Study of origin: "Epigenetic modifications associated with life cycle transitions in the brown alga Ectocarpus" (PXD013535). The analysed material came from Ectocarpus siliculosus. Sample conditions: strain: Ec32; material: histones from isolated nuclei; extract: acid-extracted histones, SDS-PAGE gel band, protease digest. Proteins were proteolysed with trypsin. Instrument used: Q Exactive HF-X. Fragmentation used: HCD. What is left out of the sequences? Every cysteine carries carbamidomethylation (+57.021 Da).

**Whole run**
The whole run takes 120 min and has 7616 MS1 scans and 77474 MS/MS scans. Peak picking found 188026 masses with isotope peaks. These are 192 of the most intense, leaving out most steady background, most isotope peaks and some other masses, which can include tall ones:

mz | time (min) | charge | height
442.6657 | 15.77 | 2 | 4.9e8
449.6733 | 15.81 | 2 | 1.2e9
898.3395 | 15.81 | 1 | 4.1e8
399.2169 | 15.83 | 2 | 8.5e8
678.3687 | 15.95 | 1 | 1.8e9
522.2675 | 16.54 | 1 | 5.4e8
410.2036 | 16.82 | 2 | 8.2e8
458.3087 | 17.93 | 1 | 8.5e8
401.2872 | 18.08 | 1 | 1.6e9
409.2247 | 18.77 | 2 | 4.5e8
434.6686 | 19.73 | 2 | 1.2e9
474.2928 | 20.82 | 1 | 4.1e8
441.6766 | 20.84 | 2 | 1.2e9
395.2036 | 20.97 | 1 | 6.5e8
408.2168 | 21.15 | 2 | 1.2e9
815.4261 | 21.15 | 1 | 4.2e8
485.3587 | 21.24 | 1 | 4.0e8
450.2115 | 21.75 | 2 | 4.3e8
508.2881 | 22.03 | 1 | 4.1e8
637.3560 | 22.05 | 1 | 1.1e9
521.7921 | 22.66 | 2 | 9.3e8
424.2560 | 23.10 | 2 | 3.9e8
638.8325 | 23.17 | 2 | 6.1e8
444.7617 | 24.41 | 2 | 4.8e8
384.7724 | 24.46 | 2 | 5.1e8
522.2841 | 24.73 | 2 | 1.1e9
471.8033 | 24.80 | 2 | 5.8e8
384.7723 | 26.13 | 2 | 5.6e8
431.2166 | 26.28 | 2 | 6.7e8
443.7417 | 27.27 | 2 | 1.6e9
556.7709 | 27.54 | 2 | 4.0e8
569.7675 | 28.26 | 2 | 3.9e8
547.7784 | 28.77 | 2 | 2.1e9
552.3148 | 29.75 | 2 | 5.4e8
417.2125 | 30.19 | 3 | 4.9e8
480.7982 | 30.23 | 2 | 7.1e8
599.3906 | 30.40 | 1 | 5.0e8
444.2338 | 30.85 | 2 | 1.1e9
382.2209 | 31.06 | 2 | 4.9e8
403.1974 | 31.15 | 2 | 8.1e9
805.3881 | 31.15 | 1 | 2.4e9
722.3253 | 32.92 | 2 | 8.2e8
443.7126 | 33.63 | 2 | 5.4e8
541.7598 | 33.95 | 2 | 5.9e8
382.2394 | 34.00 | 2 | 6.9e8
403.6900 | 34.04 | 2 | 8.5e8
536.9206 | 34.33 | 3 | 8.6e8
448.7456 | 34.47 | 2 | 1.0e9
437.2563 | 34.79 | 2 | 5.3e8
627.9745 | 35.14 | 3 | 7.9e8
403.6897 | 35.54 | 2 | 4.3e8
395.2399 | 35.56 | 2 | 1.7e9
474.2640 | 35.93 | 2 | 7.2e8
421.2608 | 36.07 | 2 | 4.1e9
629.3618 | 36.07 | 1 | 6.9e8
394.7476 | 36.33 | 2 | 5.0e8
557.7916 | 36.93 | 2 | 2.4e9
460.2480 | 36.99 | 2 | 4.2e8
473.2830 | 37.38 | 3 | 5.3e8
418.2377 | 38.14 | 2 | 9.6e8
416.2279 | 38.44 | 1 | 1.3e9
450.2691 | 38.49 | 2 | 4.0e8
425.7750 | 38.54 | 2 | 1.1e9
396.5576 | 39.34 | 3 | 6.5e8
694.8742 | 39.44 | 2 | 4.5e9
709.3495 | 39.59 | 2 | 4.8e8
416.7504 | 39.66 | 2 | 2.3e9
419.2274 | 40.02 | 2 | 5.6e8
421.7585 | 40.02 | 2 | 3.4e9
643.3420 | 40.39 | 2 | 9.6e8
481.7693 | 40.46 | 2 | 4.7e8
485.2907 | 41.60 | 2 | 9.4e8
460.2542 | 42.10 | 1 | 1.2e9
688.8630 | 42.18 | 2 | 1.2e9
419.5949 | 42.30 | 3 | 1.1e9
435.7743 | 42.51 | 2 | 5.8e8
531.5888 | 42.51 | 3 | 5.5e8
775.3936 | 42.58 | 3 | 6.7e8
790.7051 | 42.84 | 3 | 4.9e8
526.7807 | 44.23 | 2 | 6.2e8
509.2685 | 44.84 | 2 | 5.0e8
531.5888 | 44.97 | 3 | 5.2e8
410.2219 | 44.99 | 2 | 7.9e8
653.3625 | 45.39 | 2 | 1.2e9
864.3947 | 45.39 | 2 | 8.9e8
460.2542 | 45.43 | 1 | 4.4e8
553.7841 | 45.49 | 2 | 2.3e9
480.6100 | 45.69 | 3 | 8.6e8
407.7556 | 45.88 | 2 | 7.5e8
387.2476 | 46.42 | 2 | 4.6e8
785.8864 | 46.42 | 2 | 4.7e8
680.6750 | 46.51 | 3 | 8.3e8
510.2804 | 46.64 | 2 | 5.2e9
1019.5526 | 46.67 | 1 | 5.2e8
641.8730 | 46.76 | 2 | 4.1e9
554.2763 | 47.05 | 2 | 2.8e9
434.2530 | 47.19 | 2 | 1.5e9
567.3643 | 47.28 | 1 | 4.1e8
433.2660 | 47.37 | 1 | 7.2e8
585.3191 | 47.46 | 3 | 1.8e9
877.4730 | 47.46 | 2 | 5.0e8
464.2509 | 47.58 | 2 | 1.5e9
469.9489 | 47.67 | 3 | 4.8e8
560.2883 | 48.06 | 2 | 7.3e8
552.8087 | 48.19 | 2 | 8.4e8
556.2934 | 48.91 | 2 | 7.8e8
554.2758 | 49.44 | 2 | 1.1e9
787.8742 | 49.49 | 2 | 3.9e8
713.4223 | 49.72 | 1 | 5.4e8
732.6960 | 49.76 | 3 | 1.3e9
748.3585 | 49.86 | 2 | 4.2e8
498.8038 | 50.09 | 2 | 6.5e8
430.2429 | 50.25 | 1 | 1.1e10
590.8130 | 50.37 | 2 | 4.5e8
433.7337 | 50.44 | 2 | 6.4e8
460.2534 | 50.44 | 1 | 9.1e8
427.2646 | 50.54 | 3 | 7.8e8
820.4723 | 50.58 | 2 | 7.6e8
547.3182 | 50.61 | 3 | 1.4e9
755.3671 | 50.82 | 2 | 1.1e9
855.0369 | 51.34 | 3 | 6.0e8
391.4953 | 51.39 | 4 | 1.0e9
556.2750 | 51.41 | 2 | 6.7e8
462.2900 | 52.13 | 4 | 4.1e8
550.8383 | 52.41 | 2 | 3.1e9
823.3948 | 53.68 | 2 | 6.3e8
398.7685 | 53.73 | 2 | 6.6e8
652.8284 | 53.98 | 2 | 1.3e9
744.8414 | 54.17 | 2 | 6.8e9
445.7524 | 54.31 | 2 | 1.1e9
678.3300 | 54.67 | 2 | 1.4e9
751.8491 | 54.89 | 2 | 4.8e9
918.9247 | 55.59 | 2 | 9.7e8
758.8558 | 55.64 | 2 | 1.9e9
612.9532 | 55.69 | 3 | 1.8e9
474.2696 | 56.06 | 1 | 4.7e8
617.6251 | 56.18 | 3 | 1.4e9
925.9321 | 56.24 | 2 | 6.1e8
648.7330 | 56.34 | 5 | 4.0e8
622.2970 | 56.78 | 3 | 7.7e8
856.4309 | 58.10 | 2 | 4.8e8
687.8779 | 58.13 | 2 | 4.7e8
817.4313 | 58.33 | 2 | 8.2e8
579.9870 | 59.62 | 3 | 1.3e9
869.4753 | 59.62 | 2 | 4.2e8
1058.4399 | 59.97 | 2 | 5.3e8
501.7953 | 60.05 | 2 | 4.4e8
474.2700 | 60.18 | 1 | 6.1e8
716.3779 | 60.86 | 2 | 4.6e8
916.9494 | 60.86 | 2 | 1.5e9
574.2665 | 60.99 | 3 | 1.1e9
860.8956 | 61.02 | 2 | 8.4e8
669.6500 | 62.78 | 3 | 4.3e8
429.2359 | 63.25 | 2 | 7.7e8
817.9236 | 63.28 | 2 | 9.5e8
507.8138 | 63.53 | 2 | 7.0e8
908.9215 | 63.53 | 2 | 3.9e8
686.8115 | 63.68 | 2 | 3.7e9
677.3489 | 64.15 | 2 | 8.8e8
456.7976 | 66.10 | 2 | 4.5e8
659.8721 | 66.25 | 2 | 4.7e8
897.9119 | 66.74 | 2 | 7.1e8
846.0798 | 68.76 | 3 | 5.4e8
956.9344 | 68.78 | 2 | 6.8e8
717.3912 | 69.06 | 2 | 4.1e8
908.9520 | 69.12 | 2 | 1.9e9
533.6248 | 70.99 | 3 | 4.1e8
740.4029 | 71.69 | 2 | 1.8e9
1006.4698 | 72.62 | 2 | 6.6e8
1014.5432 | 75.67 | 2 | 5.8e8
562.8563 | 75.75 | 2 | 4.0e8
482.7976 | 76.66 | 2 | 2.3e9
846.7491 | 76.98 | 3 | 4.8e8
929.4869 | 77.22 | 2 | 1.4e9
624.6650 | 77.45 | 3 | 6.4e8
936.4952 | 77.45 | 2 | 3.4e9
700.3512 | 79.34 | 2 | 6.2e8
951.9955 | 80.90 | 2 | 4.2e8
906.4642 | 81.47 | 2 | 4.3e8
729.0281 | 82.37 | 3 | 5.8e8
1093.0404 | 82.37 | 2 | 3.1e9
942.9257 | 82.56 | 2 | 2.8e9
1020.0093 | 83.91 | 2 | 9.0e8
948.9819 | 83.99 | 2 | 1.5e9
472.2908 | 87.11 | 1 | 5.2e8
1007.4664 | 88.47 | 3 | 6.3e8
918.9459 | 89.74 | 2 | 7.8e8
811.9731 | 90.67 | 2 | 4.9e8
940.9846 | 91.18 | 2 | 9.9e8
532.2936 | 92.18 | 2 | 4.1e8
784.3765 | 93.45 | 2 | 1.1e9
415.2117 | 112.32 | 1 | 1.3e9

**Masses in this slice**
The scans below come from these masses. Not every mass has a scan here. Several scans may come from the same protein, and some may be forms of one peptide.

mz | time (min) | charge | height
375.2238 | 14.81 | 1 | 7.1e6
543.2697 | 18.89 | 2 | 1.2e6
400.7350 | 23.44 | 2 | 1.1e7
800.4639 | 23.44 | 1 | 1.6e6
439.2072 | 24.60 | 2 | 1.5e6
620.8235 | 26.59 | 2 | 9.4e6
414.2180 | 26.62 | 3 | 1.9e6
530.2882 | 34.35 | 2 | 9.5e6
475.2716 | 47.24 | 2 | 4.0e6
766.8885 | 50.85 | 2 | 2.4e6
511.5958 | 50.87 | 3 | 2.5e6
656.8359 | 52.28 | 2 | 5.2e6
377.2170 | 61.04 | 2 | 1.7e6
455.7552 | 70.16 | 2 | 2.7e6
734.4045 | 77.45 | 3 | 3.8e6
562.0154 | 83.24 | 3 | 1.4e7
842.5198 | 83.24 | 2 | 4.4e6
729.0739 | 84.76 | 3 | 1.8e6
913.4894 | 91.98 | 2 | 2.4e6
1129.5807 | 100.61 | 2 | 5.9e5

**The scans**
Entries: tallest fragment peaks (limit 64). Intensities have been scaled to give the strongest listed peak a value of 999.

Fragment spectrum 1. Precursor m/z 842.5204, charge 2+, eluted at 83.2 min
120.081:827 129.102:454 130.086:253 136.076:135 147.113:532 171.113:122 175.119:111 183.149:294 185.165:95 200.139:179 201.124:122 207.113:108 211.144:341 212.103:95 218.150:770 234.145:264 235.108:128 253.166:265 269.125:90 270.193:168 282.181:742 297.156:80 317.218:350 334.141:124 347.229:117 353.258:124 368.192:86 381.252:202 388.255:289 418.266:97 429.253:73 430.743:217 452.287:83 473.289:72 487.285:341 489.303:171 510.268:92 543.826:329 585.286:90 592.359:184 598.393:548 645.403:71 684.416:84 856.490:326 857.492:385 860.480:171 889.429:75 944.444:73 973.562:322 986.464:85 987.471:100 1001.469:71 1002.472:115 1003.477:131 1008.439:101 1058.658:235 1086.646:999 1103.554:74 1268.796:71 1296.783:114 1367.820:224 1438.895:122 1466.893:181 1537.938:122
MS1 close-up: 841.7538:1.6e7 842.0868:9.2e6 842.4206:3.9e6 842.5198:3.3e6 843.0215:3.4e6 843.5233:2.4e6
ID: IRPFFQALIPIAVAK
Confidence in the match: very strong
Protein: Uncharacterized protein (Esi_0058_0065, D7G4T3)
Annotated peaks:
120.081 → imm. F
129.102 → y(1)-H2O
130.086 → y(1)-NH3
147.113 → y(1)
171.113 → int. AV
183.149 → int. IP-CO
200.139 → y(2)-H2O
201.124 → y(2)-NH3
211.144 → int. IP
218.150 → y(2)
253.166 → b(2)-NH3
270.193 → b(2)
282.181 → int. PIA
317.218 → y(3)
381.252 → int. PIAV
388.255 → y(4)
430.743 → b(7)²⁺
452.287 → int. PIAVA
487.285 → b(8)²⁺
543.826 → b(9)²⁺
592.359 → b(10)²⁺
598.393 → y(6)
684.416 → b(12)²⁺
860.480 → b(7)
973.562 → b(8)
1058.658 → a(9)
1086.646 → b(9)
1268.796 → a(11)
1296.783 → b(11)
1367.820 → b(12)
1438.895 → a(13)
1466.893 → b(13)
1537.938 → b(14)

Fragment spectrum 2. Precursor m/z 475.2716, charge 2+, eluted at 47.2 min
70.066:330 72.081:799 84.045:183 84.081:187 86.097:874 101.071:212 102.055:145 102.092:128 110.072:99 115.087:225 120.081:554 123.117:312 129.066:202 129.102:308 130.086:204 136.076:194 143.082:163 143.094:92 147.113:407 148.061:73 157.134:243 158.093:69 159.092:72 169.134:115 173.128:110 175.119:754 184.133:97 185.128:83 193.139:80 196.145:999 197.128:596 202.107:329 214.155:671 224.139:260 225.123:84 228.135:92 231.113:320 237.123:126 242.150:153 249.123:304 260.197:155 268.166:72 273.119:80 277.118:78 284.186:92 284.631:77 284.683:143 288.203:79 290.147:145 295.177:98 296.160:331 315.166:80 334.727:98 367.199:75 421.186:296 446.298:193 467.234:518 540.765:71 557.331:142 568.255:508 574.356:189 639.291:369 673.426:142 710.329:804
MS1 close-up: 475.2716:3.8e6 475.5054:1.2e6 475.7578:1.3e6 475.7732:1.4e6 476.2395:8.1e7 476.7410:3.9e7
ID: EFVQSVIK
Confidence in the match: very strong
Protein: Serine/threonine-protein kinase CTR1 (Esi_0280_0012, D7FUV9)
Annotated peaks:
72.081 → imm. V
84.045 → imm. E-H2O
84.081 → imm. K-NH3
86.097 → imm. L/I
101.071 → imm. Q
102.055 → a(1)
120.081 → imm. F
129.102 → y(1)-H2O
130.086 → y(1)-NH3
147.113 → y(1)
249.123 → a(2)
260.197 → y(2)
277.118 → b(2)
315.166 → int. VQS
446.298 → y(4)
557.331 → y(5)-NH3
574.356 → y(5)
673.426 → y(6)
Likely interfering peptide: QIAAFMDR/2 at m/z 476.24, with y(1) 175.119, b(2) 242.150, y(2) 290.147, y(3) 421.186, y(4) 568.255, y(5) 639.291, y(6) 710.329

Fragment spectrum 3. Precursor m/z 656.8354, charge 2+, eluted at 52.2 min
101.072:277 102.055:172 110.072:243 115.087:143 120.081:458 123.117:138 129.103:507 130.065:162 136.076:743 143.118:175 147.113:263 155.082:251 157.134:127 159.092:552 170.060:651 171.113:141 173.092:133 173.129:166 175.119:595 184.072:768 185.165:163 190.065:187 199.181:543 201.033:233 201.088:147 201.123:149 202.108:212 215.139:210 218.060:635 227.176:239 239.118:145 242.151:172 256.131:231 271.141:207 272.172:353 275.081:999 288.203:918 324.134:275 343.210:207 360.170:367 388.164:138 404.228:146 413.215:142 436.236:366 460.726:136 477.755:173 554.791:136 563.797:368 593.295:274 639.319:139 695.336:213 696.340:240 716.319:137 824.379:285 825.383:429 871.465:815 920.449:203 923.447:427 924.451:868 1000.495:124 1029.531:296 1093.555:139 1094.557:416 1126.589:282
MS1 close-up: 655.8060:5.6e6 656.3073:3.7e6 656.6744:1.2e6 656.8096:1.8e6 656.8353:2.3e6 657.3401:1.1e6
ID: WPGTPEQLTQR
Confidence in the match: very strong
Protein: Uncharacterized protein (Esi_0058_0065, D7G4T3)
Annotated peaks:
101.072 → imm. Q
102.055 → imm. E
159.092 → imm. W
175.119 → y(1)
404.228 → y(3)
436.236 → y(7)²⁺
477.755 → y(8)-H2O²⁺
554.791 → y(10)-H2O²⁺
563.797 → y(10)²⁺
871.465 → y(7)
1029.531 → y(9)
1126.589 → y(10)
Likely interfering peptide: GCGIVEYEDIR/2 at m/z 655.81, with b(2) 218.060, b(3) 275.081, y(2) 288.203, b(4) 388.164, y(5) 695.336, y(6) 824.379, y(7) 923.447, y(9) 1093.555

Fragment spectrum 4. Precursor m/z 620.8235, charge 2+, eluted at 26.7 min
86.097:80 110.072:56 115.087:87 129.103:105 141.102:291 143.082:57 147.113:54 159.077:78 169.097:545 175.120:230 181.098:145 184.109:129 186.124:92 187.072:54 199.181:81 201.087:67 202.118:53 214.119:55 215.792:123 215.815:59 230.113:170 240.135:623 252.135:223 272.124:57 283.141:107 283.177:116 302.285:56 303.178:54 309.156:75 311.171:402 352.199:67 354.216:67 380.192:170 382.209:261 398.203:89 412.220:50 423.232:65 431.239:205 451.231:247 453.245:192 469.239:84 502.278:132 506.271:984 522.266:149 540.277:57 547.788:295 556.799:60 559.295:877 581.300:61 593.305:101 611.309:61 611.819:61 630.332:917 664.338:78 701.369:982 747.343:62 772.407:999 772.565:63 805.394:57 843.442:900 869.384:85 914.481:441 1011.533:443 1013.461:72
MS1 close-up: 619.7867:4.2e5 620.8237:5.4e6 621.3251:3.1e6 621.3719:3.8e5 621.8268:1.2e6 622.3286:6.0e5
ID: AGTPAAAAAGAGAGAR
Confidence in the match: very strong
Protein: Uncharacterized protein (Esi_0015_0135, D8LFM2)
Annotated peaks:
115.087 → int. AA-CO
141.102 → int. PA-CO
143.082 → int. AA
159.077 → int. GT
169.097 → int. PA
175.120 → y(1)
202.118 → a(3)
214.119 → int. AAA
230.113 → b(3)
240.135 → int. PAA
303.178 → y(3)
309.156 → b(4)-H2O
311.171 → int. PAAA
380.192 → b(5)-H2O
382.209 → int. PAAAA
398.203 → b(5)
431.239 → y(5)
451.231 → b(6)-H2O
453.245 → int. PAAAAA
469.239 → b(6)
502.278 → y(6)
506.271 → y(13)²⁺
522.266 → b(7)-H2O
540.277 → b(7)
547.788 → y(14)-H2O²⁺
556.799 → y(14)²⁺
559.295 → y(7)
593.305 → b(8)-H2O
611.309 → b(8)
611.819 → precursor-H2O²⁺
630.332 → y(8)
664.338 → b(9)-H2O
701.369 → y(9)
772.407 → y(10)
843.442 → y(11)
914.481 → y(12)
1011.533 → y(13)

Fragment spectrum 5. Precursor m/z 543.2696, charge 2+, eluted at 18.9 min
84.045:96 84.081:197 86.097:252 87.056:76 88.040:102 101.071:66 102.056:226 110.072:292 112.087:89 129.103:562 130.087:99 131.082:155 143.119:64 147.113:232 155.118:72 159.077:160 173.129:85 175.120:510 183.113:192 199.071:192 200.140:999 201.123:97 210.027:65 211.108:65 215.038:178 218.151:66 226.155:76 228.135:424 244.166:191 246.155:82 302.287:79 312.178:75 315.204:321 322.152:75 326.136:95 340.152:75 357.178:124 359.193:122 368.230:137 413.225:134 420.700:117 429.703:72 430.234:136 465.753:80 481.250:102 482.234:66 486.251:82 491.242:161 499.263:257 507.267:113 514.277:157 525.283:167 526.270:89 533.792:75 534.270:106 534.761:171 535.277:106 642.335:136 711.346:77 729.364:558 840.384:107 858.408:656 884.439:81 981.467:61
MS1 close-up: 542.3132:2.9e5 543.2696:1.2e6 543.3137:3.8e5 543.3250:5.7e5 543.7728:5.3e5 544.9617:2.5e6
ID: NLESQTTHR
Confidence in the match: very strong
Protein: RNase L inhibitor-like protein (Esi_0010_0135, D8LC25)
Annotated peaks:
84.045 → imm. E-H2O
86.097 → imm. L/I
87.056 → a(1)
101.071 → imm. Q
102.056 → imm. E
110.072 → imm. H
112.087 → imm. R-NH3
175.120 → y(1)
200.140 → a(2)
211.108 → b(2)-NH3
228.135 → b(2)
312.178 → y(2)
340.152 → b(3)-NH3
357.178 → b(3)
413.225 → y(3)
420.700 → y(7)-H2O²⁺
429.703 → y(7)²⁺
486.251 → y(8)²⁺
514.277 → y(4)
534.270 → precursor-H2O²⁺
534.761 → precursor-NH3²⁺
642.335 → y(5)
729.364 → y(6)
858.408 → y(7)

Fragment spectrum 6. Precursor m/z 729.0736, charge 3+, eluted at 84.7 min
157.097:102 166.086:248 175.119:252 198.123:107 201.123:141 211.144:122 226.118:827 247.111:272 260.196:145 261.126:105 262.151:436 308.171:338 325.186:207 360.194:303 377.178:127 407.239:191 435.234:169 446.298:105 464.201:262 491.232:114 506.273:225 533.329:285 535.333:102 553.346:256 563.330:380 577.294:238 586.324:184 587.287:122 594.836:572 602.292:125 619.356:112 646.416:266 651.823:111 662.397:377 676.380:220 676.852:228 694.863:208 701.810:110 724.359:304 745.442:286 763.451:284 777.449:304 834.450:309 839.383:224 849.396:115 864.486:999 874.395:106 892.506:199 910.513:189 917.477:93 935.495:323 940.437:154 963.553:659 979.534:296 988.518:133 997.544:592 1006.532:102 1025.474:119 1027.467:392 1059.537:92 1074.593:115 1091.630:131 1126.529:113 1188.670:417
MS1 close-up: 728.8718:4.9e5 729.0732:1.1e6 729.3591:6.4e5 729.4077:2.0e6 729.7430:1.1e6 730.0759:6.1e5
ID: GIHVGVVTFSPQVSMISSVLK
Confidence in the match: very strong
Protein: Uncharacterized protein (Esi_0058_0065, D7G4T3)
Annotated peaks:
198.123 → int. PQ-CO
201.123 → int. VT
226.118 → int. PQ
260.196 → y(2)
308.171 → b(3)
325.186 → int. PQV
407.239 → b(4)
446.298 → y(4)
533.329 → y(5)
535.333 → a(6)
563.330 → b(6)
586.324 → y(11)-NH3²⁺
594.836 → y(11)²⁺
646.416 → y(6)
662.397 → b(7)
745.442 → b(8)-H2O
763.451 → b(8)
777.449 → y(7)
864.486 → y(8)
892.506 → b(9)-H2O
910.513 → b(9)
963.553 → y(9)
979.534 → b(10)-H2O
997.544 → b(10)
1074.593 → y(10)-NH3
1188.670 → y(11)
Likely interfering peptide: GVIGYTEEPLVSTDFISDSR/3 at m/z 729.03, with b(2) 157.097, y(1) 175.119, y(2) 262.151, y(3) 377.178, y(5) 577.294, y(6) 724.359, y(7) 839.383, b(8) 849.396, y(8) 940.437, y(9) 1027.467, b(10) 1059.537

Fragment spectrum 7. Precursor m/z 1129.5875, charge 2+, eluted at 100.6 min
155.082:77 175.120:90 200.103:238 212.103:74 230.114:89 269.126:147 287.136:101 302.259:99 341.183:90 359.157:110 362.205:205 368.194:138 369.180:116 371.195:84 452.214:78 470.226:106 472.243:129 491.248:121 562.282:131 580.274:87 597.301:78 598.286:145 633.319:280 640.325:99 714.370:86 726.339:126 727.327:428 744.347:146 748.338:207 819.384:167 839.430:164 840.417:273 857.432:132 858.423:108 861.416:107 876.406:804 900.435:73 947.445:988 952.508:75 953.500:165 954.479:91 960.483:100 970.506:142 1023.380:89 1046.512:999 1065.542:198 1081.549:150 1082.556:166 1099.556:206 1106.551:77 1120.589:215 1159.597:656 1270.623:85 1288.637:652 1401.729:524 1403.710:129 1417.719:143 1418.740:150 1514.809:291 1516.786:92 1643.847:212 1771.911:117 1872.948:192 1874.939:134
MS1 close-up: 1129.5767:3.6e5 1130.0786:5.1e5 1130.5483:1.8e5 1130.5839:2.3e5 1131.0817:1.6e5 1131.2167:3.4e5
ID: not identified

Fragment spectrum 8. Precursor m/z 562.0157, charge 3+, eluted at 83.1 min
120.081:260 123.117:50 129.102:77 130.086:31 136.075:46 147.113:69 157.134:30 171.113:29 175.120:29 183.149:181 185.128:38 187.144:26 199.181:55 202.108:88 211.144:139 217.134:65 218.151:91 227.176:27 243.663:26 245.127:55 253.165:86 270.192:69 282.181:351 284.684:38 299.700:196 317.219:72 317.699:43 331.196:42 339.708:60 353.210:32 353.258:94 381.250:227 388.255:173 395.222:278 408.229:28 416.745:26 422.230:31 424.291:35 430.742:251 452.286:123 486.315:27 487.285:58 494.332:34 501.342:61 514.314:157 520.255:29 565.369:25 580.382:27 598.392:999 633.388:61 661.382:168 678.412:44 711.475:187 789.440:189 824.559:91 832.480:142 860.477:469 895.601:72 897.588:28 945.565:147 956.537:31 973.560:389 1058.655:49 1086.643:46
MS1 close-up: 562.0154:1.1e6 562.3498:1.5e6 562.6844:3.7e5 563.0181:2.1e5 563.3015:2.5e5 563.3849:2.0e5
The same neutral mass as scan 1, in a different charge state and at about the same time. The peaks in common include that scan's b(8), b(8)²⁺, b(9), y(1), y(2), y(3), y(4) and y(6).
ID: IRPFFQALIPIAVAK
Confidence in the match: very strong
Protein: Uncharacterized protein (Esi_0058_0065, D7G4T3)
Annotated peaks:
120.081 → imm. F
129.102 → y(1)-H2O
130.086 → y(1)-NH3
147.113 → y(1)
157.134 → int. AL-CO
171.113 → int. AV
175.120 → b(3)-H2O²⁺
183.149 → int. IP-CO
185.128 → int. AL
199.181 → int. LI-CO
211.144 → int. IP
217.134 → int. PF-CO
218.151 → y(2)
227.176 → int. LI
245.127 → int. PF
253.165 → b(2)-NH3
270.192 → b(2)
282.181 → int. PIA
299.700 → y(6)²⁺
317.219 → y(3)
331.196 → b(5)²⁺
381.250 → int. PIAV
388.255 → y(4)
395.222 → b(6)²⁺
422.230 → b(7)-NH3²⁺
430.742 → b(7)²⁺
452.286 → int. PIAVA
486.315 → a(4)
487.285 → b(8)²⁺
501.342 → y(5)
514.314 → b(4)
520.255 → int. PFFQ
598.392 → y(6)
633.388 → a(5)
661.382 → b(5)
711.475 → y(7)
789.440 → b(6)
824.559 → y(8)
832.480 → a(7)
860.477 → b(7)
895.601 → y(9)
945.565 → a(8)
956.537 → b(8)-NH3
973.560 → b(8)
1058.655 → a(9)
1086.643 → b(9)

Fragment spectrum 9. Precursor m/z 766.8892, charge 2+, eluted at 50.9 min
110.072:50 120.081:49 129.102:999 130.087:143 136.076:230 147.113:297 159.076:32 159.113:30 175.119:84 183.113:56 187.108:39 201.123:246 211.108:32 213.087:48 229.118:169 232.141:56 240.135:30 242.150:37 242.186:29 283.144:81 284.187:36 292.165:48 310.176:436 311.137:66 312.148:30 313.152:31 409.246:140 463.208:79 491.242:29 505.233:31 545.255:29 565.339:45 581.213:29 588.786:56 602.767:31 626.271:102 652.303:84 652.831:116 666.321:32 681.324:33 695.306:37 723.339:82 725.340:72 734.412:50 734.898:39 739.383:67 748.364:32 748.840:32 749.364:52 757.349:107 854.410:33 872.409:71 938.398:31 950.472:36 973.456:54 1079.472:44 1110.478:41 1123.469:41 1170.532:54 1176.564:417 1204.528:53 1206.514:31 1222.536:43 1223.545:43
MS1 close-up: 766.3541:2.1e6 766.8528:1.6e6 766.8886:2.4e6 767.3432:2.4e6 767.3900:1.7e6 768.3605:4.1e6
ID: DLKPENIAFSGEGR
Confidence in the match: very strong
Protein: Serine/threonine-protein kinase CTR1 (Esi_0280_0012, D7FUV9)
Annotated peaks:
120.081 → imm. F
175.119 → y(1)
201.123 → a(2)
211.108 → b(2)-H2O
229.118 → b(2)
232.141 → y(2)
505.233 → y(5)
588.786 → y(11)²⁺
652.303 → y(6)
652.831 → y(12)²⁺
723.339 → y(7)
950.472 → y(9)
1176.564 → y(11)

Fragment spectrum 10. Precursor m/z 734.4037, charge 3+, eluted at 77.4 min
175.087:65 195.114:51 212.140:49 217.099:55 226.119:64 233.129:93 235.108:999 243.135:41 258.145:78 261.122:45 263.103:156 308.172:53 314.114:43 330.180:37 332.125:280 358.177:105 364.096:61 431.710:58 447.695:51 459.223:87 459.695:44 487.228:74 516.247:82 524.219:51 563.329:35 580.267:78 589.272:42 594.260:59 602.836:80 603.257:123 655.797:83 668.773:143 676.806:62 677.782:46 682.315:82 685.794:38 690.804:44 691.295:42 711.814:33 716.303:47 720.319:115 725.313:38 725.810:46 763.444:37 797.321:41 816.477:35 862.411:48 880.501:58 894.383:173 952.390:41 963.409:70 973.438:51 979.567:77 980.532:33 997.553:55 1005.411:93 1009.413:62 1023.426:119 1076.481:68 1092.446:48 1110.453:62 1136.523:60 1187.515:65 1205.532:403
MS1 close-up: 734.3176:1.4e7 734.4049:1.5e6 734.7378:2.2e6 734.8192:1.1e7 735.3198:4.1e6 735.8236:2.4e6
Compared with scan 6, this peptide measures about 15.99 Da heavier. Shared peaks include scan 6's b(3), b(6), b(8) and b(10). Shifted by that mass, divided by the ion's charge: that scan's y(11)²⁺ to 602.836.
ID: GIHVGVVTFSPQVSM[Oxidation]ISSVLK
Confidence in the match: strong
Protein: Uncharacterized protein (Esi_0058_0065, D7G4T3)
Annotated peaks:
308.172 → b(3)
563.329 → b(6)
602.836 → y(11)²⁺
763.444 → b(8)
979.567 → y(9)
997.553 → b(10)

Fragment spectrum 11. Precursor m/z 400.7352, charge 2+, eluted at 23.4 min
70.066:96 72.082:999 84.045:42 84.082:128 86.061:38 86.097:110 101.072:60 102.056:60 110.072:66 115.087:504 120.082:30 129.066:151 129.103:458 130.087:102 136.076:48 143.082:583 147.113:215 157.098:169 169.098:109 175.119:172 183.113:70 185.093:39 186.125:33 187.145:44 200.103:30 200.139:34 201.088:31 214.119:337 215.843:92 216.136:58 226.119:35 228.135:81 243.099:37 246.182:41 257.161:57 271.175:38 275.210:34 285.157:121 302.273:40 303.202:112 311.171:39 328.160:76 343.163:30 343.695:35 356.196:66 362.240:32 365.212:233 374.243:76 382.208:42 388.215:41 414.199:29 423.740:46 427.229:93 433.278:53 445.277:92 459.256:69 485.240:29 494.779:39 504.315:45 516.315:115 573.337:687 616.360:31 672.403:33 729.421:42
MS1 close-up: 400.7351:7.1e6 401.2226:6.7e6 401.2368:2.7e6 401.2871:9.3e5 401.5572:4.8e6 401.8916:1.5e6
ID: AGVGAAAGVK
Confidence in the match: very strong
Protein: Uncharacterized protein (Esi_0015_0135, D8LFM2)
Annotated peaks:
72.082 → imm. V
84.082 → imm. K-NH3
101.072 → a(2)
129.066 → b(2)
129.103 → y(1)-H2O
130.087 → y(1)-NH3
147.113 → y(1)
157.098 → int. GV
200.103 → int. GAA
200.139 → a(3)
228.135 → b(3)
246.182 → y(2)
257.161 → a(4)
285.157 → b(4)
303.202 → y(3)
356.196 → b(5)
365.212 → y(9)²⁺
374.243 → y(4)
427.229 → b(6)
445.277 → y(5)
516.315 → y(6)
573.337 → y(7)
672.403 → y(8)
729.421 → y(9)
Likely interfering peptide: AAAAAAAEAAASKK/3 at m/z 401.22, with b(2) 143.082, b(3) 214.119, y(2) 275.210, y(3) 362.240, y(4) 433.278, y(5) 504.315

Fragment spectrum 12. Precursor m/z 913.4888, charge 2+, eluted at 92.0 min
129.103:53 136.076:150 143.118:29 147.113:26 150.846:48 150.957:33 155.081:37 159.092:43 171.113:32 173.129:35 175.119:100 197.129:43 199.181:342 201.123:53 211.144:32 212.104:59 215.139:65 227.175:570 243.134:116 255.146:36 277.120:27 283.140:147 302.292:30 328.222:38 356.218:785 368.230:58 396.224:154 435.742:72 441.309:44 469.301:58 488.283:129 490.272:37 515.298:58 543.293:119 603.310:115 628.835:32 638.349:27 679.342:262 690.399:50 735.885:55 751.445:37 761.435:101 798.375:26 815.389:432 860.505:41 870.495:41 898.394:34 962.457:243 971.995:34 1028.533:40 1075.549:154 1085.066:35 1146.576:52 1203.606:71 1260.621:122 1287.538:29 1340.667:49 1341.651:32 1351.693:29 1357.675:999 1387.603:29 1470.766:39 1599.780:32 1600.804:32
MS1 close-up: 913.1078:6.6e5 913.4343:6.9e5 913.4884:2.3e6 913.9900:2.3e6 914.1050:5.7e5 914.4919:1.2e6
ID: ILELPGGALFPDDLAER
Confidence in the match: very strong
Protein: EF-hand domain-containing protein (Esi_0214_0047, D7FRH5)
Annotated peaks:
155.081 → int. PG
175.119 → y(1)
199.181 → a(2)
211.144 → int. LP
212.104 → int. PGG
215.139 → int. LE-CO
227.175 → b(2)
243.134 → int. LE
283.140 → int. PGGA
328.222 → a(3)
356.218 → b(3)
396.224 → int. PGGAL
441.309 → a(4)
469.301 → b(4)
488.283 → y(4)
543.293 → int. PGGALF
603.310 → y(5)
679.342 → y(13)²⁺
735.885 → y(14)²⁺
815.389 → y(7)
962.457 → y(8)
1075.549 → y(9)
1146.576 → y(10)
1203.606 → y(11)
1260.621 → y(12)
1357.675 → y(13)
1470.766 → y(14)

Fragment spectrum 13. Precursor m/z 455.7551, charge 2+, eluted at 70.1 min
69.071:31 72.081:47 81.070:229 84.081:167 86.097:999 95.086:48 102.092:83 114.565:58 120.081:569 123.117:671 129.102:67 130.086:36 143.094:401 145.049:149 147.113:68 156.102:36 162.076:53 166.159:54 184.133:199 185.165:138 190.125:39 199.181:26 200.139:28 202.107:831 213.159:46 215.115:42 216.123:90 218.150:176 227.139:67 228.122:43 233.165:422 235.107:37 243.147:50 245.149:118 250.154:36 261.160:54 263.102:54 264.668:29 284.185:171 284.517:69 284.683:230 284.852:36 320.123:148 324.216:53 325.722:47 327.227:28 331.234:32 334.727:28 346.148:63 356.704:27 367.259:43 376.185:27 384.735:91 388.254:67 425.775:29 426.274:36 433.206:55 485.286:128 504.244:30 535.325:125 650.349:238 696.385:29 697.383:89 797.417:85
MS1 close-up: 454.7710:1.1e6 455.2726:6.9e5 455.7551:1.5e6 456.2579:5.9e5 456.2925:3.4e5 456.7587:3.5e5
ID: LFDFGLAK
Confidence in the match: very strong
Protein: Serine/threonine-protein kinase CTR1 (Esi_0280_0012, D7FUV9)
Annotated peaks:
84.081 → imm. K-NH3
86.097 → imm. L/I
120.081 → imm. F
129.102 → y(1)-H2O
130.086 → y(1)-NH3
147.113 → y(1)
200.139 → y(2)-H2O
218.150 → y(2)
233.165 → a(2)
243.147 → b(2)-H2O
261.160 → b(2)
320.123 → int. DFG
331.234 → y(3)
376.185 → b(3)
388.254 → y(4)
433.206 → int. DFGL
535.325 → y(5)
650.349 → y(6)
797.417 → y(7)

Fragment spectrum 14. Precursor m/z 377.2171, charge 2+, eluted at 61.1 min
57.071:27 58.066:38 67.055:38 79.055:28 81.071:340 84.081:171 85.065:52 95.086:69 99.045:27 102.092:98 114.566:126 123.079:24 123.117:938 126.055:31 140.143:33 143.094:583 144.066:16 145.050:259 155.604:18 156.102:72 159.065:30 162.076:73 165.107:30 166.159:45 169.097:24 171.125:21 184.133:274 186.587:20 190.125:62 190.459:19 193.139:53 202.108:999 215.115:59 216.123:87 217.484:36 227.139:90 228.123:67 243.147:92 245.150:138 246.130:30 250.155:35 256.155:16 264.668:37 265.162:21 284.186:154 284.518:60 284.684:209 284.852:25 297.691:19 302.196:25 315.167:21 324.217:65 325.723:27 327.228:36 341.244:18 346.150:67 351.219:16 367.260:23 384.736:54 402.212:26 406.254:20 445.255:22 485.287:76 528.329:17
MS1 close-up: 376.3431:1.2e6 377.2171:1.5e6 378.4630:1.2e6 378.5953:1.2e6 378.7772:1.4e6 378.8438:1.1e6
ID: none found

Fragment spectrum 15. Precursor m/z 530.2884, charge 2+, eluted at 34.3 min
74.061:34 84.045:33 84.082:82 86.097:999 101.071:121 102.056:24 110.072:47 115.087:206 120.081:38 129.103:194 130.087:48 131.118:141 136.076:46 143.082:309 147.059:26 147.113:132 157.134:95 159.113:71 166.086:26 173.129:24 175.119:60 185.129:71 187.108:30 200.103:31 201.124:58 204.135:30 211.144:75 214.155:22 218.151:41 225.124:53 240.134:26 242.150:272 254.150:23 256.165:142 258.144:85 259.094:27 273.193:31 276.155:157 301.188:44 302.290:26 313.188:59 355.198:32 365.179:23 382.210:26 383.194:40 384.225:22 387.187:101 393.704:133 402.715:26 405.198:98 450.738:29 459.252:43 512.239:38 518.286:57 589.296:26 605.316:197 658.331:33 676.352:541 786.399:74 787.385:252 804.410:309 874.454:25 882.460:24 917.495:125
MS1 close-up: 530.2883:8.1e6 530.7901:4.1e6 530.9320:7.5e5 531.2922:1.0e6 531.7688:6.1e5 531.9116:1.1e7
ID: AALQASIEEK
Confidence in the match: very strong
Protein: Uncharacterized protein (Esi_0015_0135, D8LFM2)
Annotated peaks:
84.045 → imm. E-H2O
84.082 → imm. K-NH3
86.097 → imm. L/I
101.071 → imm. Q
102.056 → imm. E
115.087 → a(2)
129.103 → y(1)-H2O
130.087 → y(1)-NH3
143.082 → b(2)
147.113 → y(1)
157.134 → int. AL-CO
173.129 → int. SI-CO
185.129 → int. AL
200.103 → int. QA
201.124 → int. SI
214.155 → int. LQ-CO
242.150 → int. LQ
256.165 → b(3)
258.144 → y(2)-H2O
259.094 → int. EE
276.155 → y(2)
313.188 → int. ALQ
384.225 → b(4)
387.187 → y(3)-H2O
393.704 → y(7)-H2O²⁺
405.198 → y(3)
450.738 → y(8)-NH3²⁺
459.252 → y(8)²⁺
518.286 → y(4)
605.316 → y(5)
676.352 → y(6)
786.399 → y(7)-H2O
787.385 → y(7)-NH3
804.410 → y(7)
917.495 → y(8)

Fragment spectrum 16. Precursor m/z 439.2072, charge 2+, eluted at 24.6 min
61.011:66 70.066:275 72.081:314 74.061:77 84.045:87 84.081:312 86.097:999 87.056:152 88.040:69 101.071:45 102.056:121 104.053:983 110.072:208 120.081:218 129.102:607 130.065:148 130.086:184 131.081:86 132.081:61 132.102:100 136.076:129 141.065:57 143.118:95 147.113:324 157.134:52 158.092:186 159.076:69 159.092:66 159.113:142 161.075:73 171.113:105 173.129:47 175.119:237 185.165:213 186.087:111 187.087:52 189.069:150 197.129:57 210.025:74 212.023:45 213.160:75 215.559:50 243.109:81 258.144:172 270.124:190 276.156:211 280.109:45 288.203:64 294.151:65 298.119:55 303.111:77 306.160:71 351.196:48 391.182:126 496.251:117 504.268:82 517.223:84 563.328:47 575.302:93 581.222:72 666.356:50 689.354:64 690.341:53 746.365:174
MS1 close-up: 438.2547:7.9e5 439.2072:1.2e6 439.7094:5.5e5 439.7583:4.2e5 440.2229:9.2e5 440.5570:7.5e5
ID: MGNALDEK
Confidence in the match: very strong
Protein: Uncharacterized protein (Esi_0015_0135, D8LFM2)
Annotated peaks:
84.045 → imm. E-H2O
84.081 → imm. K-NH3
86.097 → imm. L/I
87.056 → imm. N
88.040 → imm. D
102.056 → imm. E
104.053 → imm. M
129.102 → y(1)-H2O
130.086 → y(1)-NH3
147.113 → y(1)
161.075 → a(2)
189.069 → b(2)
243.109 → int. GNA
258.144 → y(2)-H2O
276.156 → y(2)
303.111 → b(3)
391.182 → y(3)
504.268 → y(4)
575.302 → y(5)
689.354 → y(6)
746.365 → y(7)

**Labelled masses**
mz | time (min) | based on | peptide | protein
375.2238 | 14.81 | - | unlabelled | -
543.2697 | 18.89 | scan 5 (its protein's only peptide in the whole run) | NLESQTTHR | RNase L inhibitor-like protein (D8LC25) (rests on one peptide)
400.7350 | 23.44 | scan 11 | AGVGAAAGVK | Uncharacterized protein (D8LFM2)
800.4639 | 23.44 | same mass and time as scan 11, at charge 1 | AGVGAAAGVK | Uncharacterized protein (D8LFM2)
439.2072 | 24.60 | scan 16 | MGNALDEK | Uncharacterized protein (D8LFM2)
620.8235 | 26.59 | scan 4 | AGTPAAAAAGAGAGAR | Uncharacterized protein (D8LFM2)
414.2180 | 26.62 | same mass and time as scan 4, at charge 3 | AGTPAAAAAGAGAGAR | Uncharacterized protein (D8LFM2)
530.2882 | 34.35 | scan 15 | AALQASIEEK | Uncharacterized protein (D8LFM2)
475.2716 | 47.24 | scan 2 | EFVQSVIK | Serine/threonine-protein kinase CTR1 (D7FUV9)
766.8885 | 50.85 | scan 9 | DLKPENIAFSGEGR | Serine/threonine-protein kinase CTR1 (D7FUV9)
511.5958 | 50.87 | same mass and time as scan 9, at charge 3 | DLKPENIAFSGEGR | Serine/threonine-protein kinase CTR1 (D7FUV9)
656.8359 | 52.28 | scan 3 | WPGTPEQLTQR | Uncharacterized protein (D7G4T3)
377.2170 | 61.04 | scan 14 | unlabelled | -
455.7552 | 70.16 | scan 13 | LFDFGLAK | Serine/threonine-protein kinase CTR1 (D7FUV9)
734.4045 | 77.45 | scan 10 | GIHVGVVTFSPQVSM[Oxidation]ISSVLK | Uncharacterized protein (D7G4T3)
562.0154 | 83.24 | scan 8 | IRPFFQALIPIAVAK | Uncharacterized protein (D7G4T3)
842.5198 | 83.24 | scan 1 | IRPFFQALIPIAVAK | Uncharacterized protein (D7G4T3)
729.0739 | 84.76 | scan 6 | GIHVGVVTFSPQVSMISSVLK | Uncharacterized protein (D7G4T3)
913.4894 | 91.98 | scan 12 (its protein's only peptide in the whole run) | ILELPGGALFPDDLAER | EF-hand domain-containing protein (D7FRH5) (rests on one peptide)
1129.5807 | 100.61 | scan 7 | unlabelled | -

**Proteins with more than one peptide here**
- Scans 1, 3, 6, 8 and 10: 3 peptides of Uncharacterized protein (Esi_0058_0065, D7G4T3). These scans cover residues 38-84 of its 96 residues.
- Scans 2, 9 and 13: 3 peptides of Serine/threonine-protein kinase CTR1 (Esi_0280_0012, D7FUV9). These scans cover residues 211-224, 227-234 and 299-306 of its 435 residues.
- Scans 4, 11, 15 and 16: 4 peptides of Uncharacterized protein (Esi_0015_0135, D8LFM2). These scans cover residues 406-413, 429-438 and 496-521 of its 595 residues.